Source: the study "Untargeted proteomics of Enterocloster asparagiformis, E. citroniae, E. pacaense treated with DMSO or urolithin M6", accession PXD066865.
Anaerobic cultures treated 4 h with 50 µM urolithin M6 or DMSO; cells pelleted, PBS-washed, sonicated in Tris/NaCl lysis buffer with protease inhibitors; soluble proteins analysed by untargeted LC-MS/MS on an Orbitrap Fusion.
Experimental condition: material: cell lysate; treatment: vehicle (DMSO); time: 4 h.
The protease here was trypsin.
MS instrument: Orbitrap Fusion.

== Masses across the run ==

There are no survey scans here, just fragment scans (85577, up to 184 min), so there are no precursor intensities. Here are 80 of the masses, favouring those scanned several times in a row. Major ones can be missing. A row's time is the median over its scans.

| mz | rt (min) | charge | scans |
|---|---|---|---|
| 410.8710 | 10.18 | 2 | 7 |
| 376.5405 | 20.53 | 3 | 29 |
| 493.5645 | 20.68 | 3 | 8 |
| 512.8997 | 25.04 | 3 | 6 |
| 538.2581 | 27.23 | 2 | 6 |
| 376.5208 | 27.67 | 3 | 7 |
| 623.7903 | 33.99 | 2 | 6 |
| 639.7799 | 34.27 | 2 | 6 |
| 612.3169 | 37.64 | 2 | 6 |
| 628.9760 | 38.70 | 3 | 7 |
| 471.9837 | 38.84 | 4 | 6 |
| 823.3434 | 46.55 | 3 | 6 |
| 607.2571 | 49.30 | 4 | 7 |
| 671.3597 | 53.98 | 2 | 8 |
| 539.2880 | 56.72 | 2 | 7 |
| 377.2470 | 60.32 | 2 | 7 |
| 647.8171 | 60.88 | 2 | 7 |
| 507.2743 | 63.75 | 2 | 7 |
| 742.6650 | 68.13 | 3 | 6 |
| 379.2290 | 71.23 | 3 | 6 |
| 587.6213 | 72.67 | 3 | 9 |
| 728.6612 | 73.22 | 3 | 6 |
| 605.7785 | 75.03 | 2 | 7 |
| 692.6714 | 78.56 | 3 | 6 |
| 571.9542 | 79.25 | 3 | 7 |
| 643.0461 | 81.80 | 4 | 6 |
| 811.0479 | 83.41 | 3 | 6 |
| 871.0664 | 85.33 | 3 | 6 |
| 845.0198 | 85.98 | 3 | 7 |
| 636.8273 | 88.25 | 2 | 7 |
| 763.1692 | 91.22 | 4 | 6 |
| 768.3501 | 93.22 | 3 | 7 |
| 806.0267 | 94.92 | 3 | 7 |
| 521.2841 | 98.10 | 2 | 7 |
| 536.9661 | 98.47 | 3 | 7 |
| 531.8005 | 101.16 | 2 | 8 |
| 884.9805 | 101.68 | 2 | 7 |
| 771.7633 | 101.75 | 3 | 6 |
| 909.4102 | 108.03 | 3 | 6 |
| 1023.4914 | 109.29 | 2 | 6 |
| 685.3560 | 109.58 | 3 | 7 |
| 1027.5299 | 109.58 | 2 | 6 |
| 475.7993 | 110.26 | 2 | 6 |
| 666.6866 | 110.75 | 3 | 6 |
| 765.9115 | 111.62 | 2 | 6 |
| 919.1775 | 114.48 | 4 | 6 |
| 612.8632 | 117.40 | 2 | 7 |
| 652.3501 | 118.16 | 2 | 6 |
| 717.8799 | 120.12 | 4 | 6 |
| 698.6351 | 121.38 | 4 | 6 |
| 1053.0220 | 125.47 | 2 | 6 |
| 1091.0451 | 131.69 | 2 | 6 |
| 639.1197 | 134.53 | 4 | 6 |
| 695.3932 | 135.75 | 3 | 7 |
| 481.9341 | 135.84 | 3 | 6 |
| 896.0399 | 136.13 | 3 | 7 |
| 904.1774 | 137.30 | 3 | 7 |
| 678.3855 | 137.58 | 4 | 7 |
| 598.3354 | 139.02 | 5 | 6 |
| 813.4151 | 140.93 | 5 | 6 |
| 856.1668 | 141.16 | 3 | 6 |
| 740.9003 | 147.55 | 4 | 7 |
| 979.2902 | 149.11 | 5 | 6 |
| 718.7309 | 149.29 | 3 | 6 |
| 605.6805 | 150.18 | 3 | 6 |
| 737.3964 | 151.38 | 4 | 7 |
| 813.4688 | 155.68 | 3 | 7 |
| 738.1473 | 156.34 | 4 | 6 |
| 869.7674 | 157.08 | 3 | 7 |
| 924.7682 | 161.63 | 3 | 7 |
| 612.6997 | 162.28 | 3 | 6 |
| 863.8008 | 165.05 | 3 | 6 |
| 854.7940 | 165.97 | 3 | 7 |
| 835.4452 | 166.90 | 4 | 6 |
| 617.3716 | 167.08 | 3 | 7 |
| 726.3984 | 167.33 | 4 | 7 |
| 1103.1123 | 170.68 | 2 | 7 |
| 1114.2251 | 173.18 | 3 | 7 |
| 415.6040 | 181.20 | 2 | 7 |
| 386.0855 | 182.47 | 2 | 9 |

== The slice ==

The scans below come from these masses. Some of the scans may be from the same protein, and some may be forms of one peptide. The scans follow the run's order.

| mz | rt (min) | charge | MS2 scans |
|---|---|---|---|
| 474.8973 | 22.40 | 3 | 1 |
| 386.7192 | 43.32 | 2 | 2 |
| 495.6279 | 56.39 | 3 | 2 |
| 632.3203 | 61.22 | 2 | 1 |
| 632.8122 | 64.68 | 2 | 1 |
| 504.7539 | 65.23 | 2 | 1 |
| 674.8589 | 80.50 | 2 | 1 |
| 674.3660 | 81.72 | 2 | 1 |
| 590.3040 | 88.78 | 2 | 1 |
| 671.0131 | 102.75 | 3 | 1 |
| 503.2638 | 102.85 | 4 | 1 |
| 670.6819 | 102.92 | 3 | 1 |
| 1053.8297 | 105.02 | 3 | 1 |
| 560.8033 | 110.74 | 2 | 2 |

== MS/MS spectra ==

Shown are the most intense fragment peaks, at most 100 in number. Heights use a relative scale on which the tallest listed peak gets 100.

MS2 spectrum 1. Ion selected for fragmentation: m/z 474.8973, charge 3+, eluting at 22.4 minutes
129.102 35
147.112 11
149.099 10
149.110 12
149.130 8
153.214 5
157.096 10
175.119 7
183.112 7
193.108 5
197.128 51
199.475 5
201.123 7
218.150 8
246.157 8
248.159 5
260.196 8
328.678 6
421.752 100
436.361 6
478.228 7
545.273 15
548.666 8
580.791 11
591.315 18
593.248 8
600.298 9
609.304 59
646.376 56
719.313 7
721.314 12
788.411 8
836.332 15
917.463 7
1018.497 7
Best candidate: no peptide assigned

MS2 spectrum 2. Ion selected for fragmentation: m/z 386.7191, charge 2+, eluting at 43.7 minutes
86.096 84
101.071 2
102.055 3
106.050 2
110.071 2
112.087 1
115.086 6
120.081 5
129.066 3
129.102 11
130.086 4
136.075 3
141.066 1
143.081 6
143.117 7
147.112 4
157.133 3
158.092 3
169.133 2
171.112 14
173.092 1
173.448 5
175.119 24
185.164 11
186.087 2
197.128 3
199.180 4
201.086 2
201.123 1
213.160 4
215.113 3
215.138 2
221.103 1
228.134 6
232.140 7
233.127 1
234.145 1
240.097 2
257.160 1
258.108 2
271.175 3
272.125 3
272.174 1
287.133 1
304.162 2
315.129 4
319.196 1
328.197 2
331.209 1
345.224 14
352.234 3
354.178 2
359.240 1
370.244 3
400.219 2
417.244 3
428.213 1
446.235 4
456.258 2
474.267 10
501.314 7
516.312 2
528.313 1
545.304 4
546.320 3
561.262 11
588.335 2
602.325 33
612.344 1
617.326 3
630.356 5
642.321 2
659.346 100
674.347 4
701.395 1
Best candidate: IGGAEIGR
P(correct): 98%
Marked peaks: y7 = 659.35; immonium L/I = 86.10; y6 = 602.33; y1 = 175.12; b2 = 171.11; y3 = 345.22; y4 = 474.27; y2 = 232.14; a2 = 143.12; b3 = 228.13; y5 = 545.30; int. GGAE = 315.13; int. GA = 129.07; y2-NH3 = 215.11; y1-NH3 = 158.09; immonium E = 102.06; y3-NH3 = 328.20; y7-NH3 = 642.32; int. AE = 201.09; int. GA-CO = 101.07; int. GAE = 258.11; y4-H2O = 456.26; a5 = 400.22; int. GAE-H2O = 240.10; int. GGA = 186.09; b5 = 428.21; int. AE-CO = 173.09; immonium R-NH3 = 112.09

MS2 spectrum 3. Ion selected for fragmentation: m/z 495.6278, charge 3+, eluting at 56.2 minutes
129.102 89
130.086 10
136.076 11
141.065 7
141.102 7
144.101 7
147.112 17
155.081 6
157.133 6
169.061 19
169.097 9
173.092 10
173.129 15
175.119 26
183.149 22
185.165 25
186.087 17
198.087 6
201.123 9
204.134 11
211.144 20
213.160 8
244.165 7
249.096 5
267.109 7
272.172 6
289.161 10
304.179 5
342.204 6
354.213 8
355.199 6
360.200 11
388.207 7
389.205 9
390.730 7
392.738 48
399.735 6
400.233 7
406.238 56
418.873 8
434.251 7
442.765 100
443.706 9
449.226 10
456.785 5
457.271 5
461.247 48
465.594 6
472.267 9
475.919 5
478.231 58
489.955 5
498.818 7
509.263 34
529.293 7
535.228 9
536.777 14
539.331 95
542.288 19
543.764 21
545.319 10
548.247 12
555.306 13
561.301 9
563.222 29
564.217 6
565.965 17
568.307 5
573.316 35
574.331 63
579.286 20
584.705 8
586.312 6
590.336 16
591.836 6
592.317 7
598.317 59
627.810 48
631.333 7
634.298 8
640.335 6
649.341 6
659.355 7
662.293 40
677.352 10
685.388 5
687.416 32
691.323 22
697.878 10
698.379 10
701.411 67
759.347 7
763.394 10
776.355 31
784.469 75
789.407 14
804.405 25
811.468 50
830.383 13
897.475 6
Best candidate: RFPATKPLITGQR
P(correct): 99%
Marked peaks: y7 = 784.47; b6 = 701.41; y5 = 574.33; y4 = 461.25; y7++ = 392.74; b5 = 573.32; y6 = 687.42; y1 = 175.12; b5-H2O = 555.31; y3 = 360.20; a5 = 545.32; b4 = 472.27; b7-H2O++ = 390.73; b6-H2O++ = 342.20; b7++ = 399.74; precursor-NH3+++ = 489.96; y8++ = 456.79; b2 = 304.18

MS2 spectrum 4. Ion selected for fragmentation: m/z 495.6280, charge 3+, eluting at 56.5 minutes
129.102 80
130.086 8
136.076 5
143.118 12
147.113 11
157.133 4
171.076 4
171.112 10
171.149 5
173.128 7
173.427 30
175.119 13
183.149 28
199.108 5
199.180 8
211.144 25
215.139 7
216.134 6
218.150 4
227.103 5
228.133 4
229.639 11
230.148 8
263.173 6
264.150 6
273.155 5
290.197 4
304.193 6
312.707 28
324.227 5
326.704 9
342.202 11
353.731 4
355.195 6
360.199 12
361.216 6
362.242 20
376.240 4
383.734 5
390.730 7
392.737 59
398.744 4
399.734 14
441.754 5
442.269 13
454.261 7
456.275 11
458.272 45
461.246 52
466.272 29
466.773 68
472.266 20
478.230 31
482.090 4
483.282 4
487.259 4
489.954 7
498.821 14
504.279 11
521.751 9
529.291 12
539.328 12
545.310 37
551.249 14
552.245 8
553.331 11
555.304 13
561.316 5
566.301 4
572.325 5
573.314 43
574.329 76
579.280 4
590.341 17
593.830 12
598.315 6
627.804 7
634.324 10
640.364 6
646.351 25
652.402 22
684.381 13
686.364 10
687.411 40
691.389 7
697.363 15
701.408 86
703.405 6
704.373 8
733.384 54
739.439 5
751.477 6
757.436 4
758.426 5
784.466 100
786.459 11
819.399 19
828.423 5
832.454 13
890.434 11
The same precursor as scan 3 and at about the same time. Shared peaks include scan 3's b7++, y1, y3, y4, y5, y6, y7 and y7++.
Best candidate: RFPATKPLITGQR
P(correct): 99%
Marked peaks: y7 = 784.47; b6 = 701.41; y5 = 574.33; y7++ = 392.74; y4 = 461.25; b5 = 573.31; y6 = 687.41; b4 = 472.27; b7++ = 399.73; y1 = 175.12; b6-NH3 = 684.38; b5-H2O = 555.30; y3 = 360.20; b6-H2O++ = 342.20; b8++ = 456.28; b7-H2O++ = 390.73; precursor-NH3+++ = 489.95; y7-H2O++ = 383.73; int. PLI = 324.23

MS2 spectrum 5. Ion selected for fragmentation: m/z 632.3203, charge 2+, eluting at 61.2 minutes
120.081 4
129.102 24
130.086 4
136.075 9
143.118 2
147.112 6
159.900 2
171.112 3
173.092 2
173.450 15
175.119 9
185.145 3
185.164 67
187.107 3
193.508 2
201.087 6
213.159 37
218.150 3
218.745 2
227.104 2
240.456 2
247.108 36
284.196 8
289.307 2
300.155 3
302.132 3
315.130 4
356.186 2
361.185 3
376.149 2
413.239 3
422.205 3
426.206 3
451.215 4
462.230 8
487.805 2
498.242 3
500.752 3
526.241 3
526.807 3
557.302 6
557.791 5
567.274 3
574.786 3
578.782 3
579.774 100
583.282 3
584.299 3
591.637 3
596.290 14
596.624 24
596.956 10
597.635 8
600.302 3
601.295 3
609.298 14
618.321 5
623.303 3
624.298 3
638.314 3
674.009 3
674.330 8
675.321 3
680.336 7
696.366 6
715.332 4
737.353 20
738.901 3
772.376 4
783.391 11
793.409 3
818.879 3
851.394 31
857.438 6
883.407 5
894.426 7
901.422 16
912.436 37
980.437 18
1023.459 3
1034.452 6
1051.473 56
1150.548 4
Best candidate: IVAENGAFTGER
P(correct): 99%
Marked peaks: a2 = 185.16; y10 = 1051.47; b2 = 213.16; y8 = 851.39; y7 = 737.35; y9 = 980.44; y5 = 609.30; y1 = 175.12; b3 = 284.20; y4 = 462.23; y6 = 680.34; y10-NH3 = 1034.45; y11 = 1150.55; int. AEN = 315.13; immonium F = 120.08; y3 = 361.19; b4 = 413.24; b6-NH3 = 567.27; y8++ = 426.21; precursor-H2O++ = 623.30; b7-NH3 = 638.31; b6 = 584.30; y10++ = 526.24; int. VAE = 300.16

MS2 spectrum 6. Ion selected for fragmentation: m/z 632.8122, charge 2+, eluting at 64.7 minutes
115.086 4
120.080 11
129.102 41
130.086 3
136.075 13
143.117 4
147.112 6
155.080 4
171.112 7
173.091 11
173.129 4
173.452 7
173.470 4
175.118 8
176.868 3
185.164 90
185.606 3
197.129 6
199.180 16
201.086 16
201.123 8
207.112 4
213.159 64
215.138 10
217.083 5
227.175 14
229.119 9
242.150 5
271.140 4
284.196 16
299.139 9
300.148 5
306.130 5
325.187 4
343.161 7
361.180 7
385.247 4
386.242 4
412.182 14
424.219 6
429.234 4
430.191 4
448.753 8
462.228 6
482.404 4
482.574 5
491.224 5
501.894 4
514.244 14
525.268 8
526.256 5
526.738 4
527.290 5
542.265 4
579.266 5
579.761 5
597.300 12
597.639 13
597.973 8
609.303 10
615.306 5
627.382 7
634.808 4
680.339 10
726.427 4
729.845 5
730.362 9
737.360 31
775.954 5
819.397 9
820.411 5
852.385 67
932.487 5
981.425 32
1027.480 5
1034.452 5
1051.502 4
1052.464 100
Compared with scan 5, this peptide measures about 0.98 Da heavier. Shared peaks include scan 5's b2, b3, y1, y3, y4, y5, y6 and y7. Shifted by that mass, divided by the ion's charge: scan 5's y8 to 852.39, y9 to 981.43, y10 to 1052.46, y10++ to 526.74.
Best candidate: IVAEN(+0.98)GAFTGER
P(correct): 99%
Marked peaks: y10 = 1052.46; a2 = 185.16; y8 = 852.39; b2 = 213.16; y9 = 981.43; y7 = 737.36; int. AE = 201.09; b3 = 284.20; int. AE-CO = 173.09; immonium F = 120.08; y6 = 680.34; y5 = 609.30; y1 = 175.12; int. VA = 171.11; y3 = 361.18; y4 = 462.23; y10-H2O = 1034.45; y9++ = 491.22; y10++ = 526.74; int. VA-CO = 143.12

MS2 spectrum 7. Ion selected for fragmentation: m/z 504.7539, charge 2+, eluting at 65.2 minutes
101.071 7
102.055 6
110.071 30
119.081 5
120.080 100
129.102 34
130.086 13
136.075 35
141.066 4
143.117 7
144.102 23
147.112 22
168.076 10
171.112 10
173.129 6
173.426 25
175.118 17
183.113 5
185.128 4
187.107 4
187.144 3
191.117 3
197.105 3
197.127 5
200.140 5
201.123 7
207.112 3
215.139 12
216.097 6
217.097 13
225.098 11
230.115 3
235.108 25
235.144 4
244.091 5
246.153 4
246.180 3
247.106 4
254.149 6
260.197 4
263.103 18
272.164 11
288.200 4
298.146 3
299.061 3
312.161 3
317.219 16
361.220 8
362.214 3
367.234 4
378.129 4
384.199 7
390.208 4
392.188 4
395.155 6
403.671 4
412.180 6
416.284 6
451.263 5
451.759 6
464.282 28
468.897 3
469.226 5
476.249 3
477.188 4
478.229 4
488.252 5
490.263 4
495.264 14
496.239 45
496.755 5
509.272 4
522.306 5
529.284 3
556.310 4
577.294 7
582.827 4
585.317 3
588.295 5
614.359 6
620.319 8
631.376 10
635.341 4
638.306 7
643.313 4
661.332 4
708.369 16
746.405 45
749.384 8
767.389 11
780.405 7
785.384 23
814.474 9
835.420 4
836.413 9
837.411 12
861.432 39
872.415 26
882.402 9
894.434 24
Best candidate: FDDQSVGLK
P(correct): 99%
Marked peaks: immonium F = 120.08; precursor-NH3++ = 496.24; y7 = 746.41; y8 = 861.43; y1-H2O = 129.10; a2 = 235.11; y1 = 147.11; b2 = 263.10; y3 = 317.22; y1-NH3 = 130.09; y6 = 631.38; immonium Q = 101.07; y4 = 416.28; b3 = 378.13; y2 = 260.20
Probable co-eluting peptide: IGEGEAYLR (2+), giving b2 = 171.11; y1 = 175.12; y3 = 451.26; y4 = 522.31; y6 = 708.37; y7 = 837.41; y8 = 894.43

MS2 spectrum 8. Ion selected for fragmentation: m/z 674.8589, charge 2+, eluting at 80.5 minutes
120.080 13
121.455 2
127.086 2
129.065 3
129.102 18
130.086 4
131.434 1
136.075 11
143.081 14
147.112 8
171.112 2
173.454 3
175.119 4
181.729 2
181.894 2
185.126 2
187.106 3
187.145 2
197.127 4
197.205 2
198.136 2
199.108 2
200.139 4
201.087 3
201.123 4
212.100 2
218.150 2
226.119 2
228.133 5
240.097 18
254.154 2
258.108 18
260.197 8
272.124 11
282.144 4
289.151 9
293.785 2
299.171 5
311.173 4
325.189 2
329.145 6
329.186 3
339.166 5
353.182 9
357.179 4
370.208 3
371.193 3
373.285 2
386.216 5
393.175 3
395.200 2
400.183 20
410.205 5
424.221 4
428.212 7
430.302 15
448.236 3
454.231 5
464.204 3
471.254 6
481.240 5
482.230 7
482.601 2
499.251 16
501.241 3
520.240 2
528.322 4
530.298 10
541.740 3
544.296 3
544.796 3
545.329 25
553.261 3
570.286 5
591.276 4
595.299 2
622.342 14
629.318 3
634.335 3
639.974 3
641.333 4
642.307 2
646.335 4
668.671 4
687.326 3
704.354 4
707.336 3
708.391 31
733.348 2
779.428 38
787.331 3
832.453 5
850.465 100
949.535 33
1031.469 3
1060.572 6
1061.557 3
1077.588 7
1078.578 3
Best candidate: AAEQVAAYN(+0.98)GILK
P(correct): 99%
Marked peaks: y8 = 850.47; y7 = 779.43; y9 = 949.54; y6 = 708.39; y5 = 545.33; b4 = 400.18; int. EQ = 258.11; y1-H2O = 129.10; int. EQ-H2O = 240.10; b5 = 499.25; y4 = 430.30; b2 = 143.08; b3 = 272.12; immonium Y = 136.08; y2 = 260.20; y1 = 147.11; int. AEQV = 428.21; y10 = 1077.59; int. AEQ = 329.15; a5 = 471.25; y10-NH3 = 1060.57; b5-H2O = 481.24; int. EQV-H2O = 339.17; int. QV = 228.13; b6 = 570.29; int. QVA = 299.17; y1-NH3 = 130.09; int. QV-CO = 200.14; int. EQV = 357.18; int. AE = 201.09; int. QVAA = 370.21; b6-NH3 = 553.26; y3 = 373.29; int. VA = 171.11

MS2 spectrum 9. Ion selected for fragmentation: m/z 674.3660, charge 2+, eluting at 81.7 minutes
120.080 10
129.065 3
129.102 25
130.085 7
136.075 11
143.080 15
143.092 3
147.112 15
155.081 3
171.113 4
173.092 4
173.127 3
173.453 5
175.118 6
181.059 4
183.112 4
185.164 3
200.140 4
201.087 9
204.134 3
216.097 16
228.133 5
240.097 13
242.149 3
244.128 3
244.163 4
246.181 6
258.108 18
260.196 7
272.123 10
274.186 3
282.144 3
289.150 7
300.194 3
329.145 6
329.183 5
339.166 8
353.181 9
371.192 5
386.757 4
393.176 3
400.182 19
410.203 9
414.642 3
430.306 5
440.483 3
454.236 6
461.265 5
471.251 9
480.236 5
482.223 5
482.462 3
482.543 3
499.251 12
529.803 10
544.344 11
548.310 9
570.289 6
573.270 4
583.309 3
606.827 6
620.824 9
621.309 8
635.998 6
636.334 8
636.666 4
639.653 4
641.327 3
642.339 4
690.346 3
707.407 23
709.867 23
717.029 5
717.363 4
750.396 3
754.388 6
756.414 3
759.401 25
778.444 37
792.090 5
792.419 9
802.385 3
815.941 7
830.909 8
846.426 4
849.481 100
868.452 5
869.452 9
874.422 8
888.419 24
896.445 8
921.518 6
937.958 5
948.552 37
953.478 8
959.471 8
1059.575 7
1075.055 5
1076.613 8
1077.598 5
Relative to scan 8, this peptide measures about 0.99 Da lighter. The peaks in common include scan 8's b2, b3, b4, b5, b6, y1, y2 and y4. Shifted by that mass: that scan's y5 to 544.34, y6 to 707.41, y7 to 778.44, y8 to 849.48, y9 to 948.55.
Best candidate: AAEQVAAYNGILK
P(correct): 99%
Marked peaks: y8 = 849.48; y7 = 778.44; y9 = 948.55; y1-H2O = 129.10; y6 = 707.41; b4 = 400.18; y1 = 147.11; b2 = 143.08; b5 = 499.25; y5 = 544.34; immonium Y = 136.08; b3 = 272.12; y10 = 1076.61; y1-NH3 = 130.09; y10-NH3 = 1059.58; y2 = 260.20; int. AEQ = 329.15; b6 = 570.29; y4 = 430.31; b5-NH3 = 482.22; b7 = 641.33; a3 = 244.13; int. VAA = 242.15

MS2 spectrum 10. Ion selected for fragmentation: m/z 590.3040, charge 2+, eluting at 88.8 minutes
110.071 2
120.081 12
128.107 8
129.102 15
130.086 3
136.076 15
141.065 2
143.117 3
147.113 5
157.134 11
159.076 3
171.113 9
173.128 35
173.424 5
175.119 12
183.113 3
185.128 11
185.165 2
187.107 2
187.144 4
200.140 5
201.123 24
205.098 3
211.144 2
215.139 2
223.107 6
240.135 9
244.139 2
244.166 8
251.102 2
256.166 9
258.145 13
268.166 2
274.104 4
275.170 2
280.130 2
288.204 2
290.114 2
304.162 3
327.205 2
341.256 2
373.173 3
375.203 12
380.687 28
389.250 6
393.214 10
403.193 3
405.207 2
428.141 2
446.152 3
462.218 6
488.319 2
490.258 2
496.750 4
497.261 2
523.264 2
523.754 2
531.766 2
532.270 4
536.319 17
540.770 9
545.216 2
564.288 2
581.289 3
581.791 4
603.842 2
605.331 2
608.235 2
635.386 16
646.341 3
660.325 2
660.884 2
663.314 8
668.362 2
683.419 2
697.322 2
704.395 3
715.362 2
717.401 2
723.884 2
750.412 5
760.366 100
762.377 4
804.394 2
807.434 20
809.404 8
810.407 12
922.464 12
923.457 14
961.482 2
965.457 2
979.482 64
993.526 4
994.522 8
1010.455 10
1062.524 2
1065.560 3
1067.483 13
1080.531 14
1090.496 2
Best candidate: VTGDGDVFTLR
P(correct): 99%
Marked peaks: y9 = 979.48; a2 = 173.13; b2 = 201.12; y7 = 807.43; y4 = 536.32; y5 = 635.39; y10 = 1080.53; b3 = 258.15; y8 = 922.46; immonium F = 120.08; y1 = 175.12; y10++ = 540.77; b3-H2O = 240.14; y3 = 389.25; y6 = 750.41; precursor-NH3++ = 581.79; int. TGD = 274.10; b4 = 373.17; b2-H2O = 183.11; y2 = 288.20; y10-H2O = 1062.52; y10-H2O++ = 531.77; b6 = 545.22; y9-H2O = 961.48

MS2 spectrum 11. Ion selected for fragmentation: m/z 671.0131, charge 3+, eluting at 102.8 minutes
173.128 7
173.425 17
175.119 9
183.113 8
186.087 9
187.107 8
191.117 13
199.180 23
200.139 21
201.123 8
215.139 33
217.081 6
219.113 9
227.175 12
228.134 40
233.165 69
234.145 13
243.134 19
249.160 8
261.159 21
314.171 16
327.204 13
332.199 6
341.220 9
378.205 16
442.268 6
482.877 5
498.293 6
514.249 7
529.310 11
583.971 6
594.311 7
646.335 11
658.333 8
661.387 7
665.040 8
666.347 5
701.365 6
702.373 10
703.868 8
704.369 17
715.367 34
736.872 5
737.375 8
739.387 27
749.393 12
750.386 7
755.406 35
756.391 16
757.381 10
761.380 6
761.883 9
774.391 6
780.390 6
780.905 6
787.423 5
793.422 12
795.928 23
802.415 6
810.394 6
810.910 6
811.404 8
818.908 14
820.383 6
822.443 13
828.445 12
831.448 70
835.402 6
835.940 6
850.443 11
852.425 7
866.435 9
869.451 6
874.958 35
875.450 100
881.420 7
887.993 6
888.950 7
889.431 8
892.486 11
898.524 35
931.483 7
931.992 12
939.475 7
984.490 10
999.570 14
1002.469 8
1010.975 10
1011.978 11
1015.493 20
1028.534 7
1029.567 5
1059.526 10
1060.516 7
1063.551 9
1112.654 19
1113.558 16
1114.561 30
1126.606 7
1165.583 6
Best candidate: FILNDIEHKQLFYDSK selected as M+1
P(correct): 90%
Marked peaks: y14++ = 875.45; b13++ = 831.45; a2 = 233.17; b2 = 261.16; y11++ = 704.37; y13++ = 818.91; y2 = 234.15; b13-H2O++ = 822.44; y15++ = 931.99; y14-H2O++ = 866.44; int. ILN = 341.22; y12++ = 761.88; y8 = 1028.53; b14++ = 888.95; y9 = 1165.58; y14+++ = 583.97; y13-NH3++ = 810.39

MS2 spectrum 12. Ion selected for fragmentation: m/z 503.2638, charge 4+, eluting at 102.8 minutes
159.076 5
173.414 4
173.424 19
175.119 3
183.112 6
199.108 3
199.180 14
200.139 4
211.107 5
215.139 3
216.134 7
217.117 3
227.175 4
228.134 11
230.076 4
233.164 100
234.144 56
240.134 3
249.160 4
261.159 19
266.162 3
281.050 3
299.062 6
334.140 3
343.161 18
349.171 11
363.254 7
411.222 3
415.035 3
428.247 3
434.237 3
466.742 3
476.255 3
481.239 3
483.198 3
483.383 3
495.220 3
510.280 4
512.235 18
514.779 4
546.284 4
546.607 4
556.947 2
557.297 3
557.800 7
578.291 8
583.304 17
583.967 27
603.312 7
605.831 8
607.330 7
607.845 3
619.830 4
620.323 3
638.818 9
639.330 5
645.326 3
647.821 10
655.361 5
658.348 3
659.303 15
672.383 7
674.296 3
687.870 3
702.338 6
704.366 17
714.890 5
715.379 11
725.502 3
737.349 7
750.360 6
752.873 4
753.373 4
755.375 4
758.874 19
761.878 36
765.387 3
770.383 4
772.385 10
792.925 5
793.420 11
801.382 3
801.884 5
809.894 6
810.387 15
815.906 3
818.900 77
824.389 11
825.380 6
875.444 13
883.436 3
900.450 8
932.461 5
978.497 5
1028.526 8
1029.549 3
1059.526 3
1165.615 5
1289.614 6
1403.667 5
Best candidate: FILNDIEHKQLFYDSK
P(correct): 99%
Marked peaks: a2 = 233.16; y13++ = 818.90; y2 = 234.14; y12++ = 761.88; y14+++ = 583.97; b2 = 261.16; int. LND = 343.16; y4 = 512.24; y9++ = 583.30; y11++ = 704.37; y5 = 659.30; y13-NH3++ = 810.39; int. IL-CO = 199.18; y14++ = 875.44; y3 = 349.17; int. LN = 228.13; y10++ = 647.82; y6 = 772.39; y10-H2O++ = 638.82; y8 = 1028.53; y7 = 900.45; y2-H2O = 216.13; b5 = 603.31; y13-H2O++ = 809.89; b15++ = 932.46; y12-NH3++ = 753.37; int. IL = 227.18; y12-H2O++ = 752.87; y8++ = 514.78; int. LN-CO = 200.14; int. ND = 230.08; b10++ = 619.83; y2-NH3 = 217.12; int. DIEH = 495.22; int. HK = 266.16

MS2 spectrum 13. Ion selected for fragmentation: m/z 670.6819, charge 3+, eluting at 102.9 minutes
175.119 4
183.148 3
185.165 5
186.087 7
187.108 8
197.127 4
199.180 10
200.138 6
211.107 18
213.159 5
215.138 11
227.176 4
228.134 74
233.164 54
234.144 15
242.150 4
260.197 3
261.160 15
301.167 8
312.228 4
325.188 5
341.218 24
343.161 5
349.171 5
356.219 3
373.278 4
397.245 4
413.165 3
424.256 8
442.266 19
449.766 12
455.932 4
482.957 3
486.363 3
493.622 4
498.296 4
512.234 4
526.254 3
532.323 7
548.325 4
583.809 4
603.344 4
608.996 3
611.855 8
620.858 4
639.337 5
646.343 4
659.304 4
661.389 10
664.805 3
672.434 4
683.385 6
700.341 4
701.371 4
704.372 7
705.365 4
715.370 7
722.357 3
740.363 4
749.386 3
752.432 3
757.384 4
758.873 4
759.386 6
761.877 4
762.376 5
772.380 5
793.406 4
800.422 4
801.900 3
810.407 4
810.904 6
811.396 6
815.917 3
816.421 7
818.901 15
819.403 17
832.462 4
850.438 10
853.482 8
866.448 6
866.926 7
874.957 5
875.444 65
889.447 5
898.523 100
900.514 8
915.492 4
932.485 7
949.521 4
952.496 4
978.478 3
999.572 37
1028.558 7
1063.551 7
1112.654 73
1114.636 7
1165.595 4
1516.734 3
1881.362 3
The same neutral mass as scan 12, in a different charge state and at about the same time. The peaks in common include scan 12's y3, y4, y5, y6, y11++, y12++, y13++ and y14++.
Best candidate: FILNDIEHKQLFYDSK
P(correct): 99%
Marked peaks: y14++ = 875.44; a2 = 233.16; int. ILN = 341.22; y13++ M+1 = 819.40; y13++ = 818.90; y2 = 234.14; b2 = 261.16; y14-NH3++ = 866.93; y11++ = 704.37; int. LND = 343.16; y3 = 349.17; y12++ M+1 = 762.38; y6 = 772.38; y9 = 1165.60; y5 = 659.30; y4 = 512.23; y12++ = 761.88

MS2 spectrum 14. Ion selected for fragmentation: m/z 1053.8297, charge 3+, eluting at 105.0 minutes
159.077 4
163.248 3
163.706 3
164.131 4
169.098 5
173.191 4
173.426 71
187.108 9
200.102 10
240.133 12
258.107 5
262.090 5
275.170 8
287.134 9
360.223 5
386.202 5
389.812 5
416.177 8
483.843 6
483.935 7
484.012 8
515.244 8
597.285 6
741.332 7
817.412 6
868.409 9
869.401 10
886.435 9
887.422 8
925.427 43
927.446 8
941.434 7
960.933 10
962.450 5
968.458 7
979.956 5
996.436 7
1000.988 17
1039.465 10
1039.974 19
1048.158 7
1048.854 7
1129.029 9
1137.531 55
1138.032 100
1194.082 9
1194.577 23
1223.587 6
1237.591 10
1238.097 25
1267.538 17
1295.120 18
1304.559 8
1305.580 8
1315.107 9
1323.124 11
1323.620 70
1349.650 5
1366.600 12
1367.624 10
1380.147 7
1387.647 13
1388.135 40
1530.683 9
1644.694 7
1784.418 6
Best candidate: no confident match

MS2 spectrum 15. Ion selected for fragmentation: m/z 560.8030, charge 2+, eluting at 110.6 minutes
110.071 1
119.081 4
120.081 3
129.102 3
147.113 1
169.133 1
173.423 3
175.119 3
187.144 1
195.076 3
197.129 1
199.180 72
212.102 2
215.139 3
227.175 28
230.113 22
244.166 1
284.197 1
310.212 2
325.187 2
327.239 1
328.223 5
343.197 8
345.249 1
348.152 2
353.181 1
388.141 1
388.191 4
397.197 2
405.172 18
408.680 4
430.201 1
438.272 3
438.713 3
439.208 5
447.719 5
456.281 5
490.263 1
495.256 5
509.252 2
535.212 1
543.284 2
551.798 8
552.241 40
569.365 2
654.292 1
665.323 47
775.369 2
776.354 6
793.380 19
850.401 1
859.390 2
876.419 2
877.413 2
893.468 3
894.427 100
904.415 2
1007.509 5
Best candidate: ASALLLDDFR
P(correct): 70%
Marked peaks: y5 = 665.32; y4 = 552.24; b3 = 230.11; precursor-H2O++ = 551.80; b4 = 343.20; b5 = 456.28; immonium F = 120.08; y1 = 175.12; b5-H2O = 438.27; b4-H2O = 325.19; b3-H2O = 212.10; b6 = 569.37; y4-NH3 = 535.21

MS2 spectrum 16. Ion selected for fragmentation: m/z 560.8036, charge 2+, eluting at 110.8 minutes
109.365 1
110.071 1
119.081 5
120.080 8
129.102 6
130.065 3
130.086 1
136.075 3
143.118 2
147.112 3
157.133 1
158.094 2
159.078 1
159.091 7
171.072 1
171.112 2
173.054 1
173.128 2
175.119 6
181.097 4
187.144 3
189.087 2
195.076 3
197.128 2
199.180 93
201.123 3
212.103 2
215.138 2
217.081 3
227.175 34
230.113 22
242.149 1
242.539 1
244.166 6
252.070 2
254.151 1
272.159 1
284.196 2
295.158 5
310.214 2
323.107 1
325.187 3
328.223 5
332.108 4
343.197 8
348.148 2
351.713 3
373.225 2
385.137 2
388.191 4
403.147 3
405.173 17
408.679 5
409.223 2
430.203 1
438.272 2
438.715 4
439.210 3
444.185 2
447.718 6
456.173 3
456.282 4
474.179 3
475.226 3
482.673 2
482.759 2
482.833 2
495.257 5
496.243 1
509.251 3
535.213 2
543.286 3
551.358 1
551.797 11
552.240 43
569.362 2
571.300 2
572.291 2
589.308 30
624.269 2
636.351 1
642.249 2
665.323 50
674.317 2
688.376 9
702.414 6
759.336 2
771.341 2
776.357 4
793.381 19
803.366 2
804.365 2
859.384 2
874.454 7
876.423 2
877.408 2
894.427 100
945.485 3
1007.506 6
Best candidate: ASALLLDDFR
P(correct): 75%
Marked peaks: y5 = 665.32; y4 = 552.24; b3 = 230.11; precursor-H2O++ = 551.80; immonium F = 120.08; b4 = 343.20; y1 = 175.12; b5 = 456.28; b4-H2O = 325.19; y4-NH3 = 535.21; b5-H2O = 438.27; y1-NH3 = 158.09; b6 = 569.36; b3-H2O = 212.10; int. SAL-H2O = 254.15; b6-H2O = 551.36; int. SAL = 272.16; b2 = 159.08

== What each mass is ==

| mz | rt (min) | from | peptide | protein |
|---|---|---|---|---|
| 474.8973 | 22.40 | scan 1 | unknown | - |
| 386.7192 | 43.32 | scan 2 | IGGAEIGR | rnc |
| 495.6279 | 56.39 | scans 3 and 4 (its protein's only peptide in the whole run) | RFPATKPLITGQR | atpA (rests on one peptide) |
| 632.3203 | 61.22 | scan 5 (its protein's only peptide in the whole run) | IVAENGAFTGER | hydA (rests on one peptide) |
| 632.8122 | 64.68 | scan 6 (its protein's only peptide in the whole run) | IVAEN(+0.98)GAFTGER | hydA (rests on one peptide) |
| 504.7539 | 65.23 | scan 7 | FDDQSVGLK | ylqF |
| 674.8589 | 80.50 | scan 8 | AAEQVAAYN(+0.98)GILK | rnc |
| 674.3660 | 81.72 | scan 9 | AAEQVAAYNGILK | rnc |
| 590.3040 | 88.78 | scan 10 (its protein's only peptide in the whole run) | VTGDGDVFTLR | DUF5666 domain-containing protein (A0ABV1D8D5) (rests on one peptide) |
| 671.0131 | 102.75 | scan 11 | FILNDIEHKQLFYDSK selected as M+1 | rnc |
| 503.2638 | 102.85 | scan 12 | FILNDIEHKQLFYDSK | rnc |
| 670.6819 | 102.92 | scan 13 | FILNDIEHKQLFYDSK | rnc |
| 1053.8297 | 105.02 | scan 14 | unknown | - |
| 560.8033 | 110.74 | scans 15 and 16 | ASALLLDDFR (uncertain) | ylqF, if the peptide is right |

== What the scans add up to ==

- Scans 2, 8, 9, 11, 12 and 13: 3 peptides of Ribonuclease 3 (rnc, C0DA14, [Clostridium] asparagiforme). These scans cover residues 145-160, 197-204 and 212-224 of its 232 residues.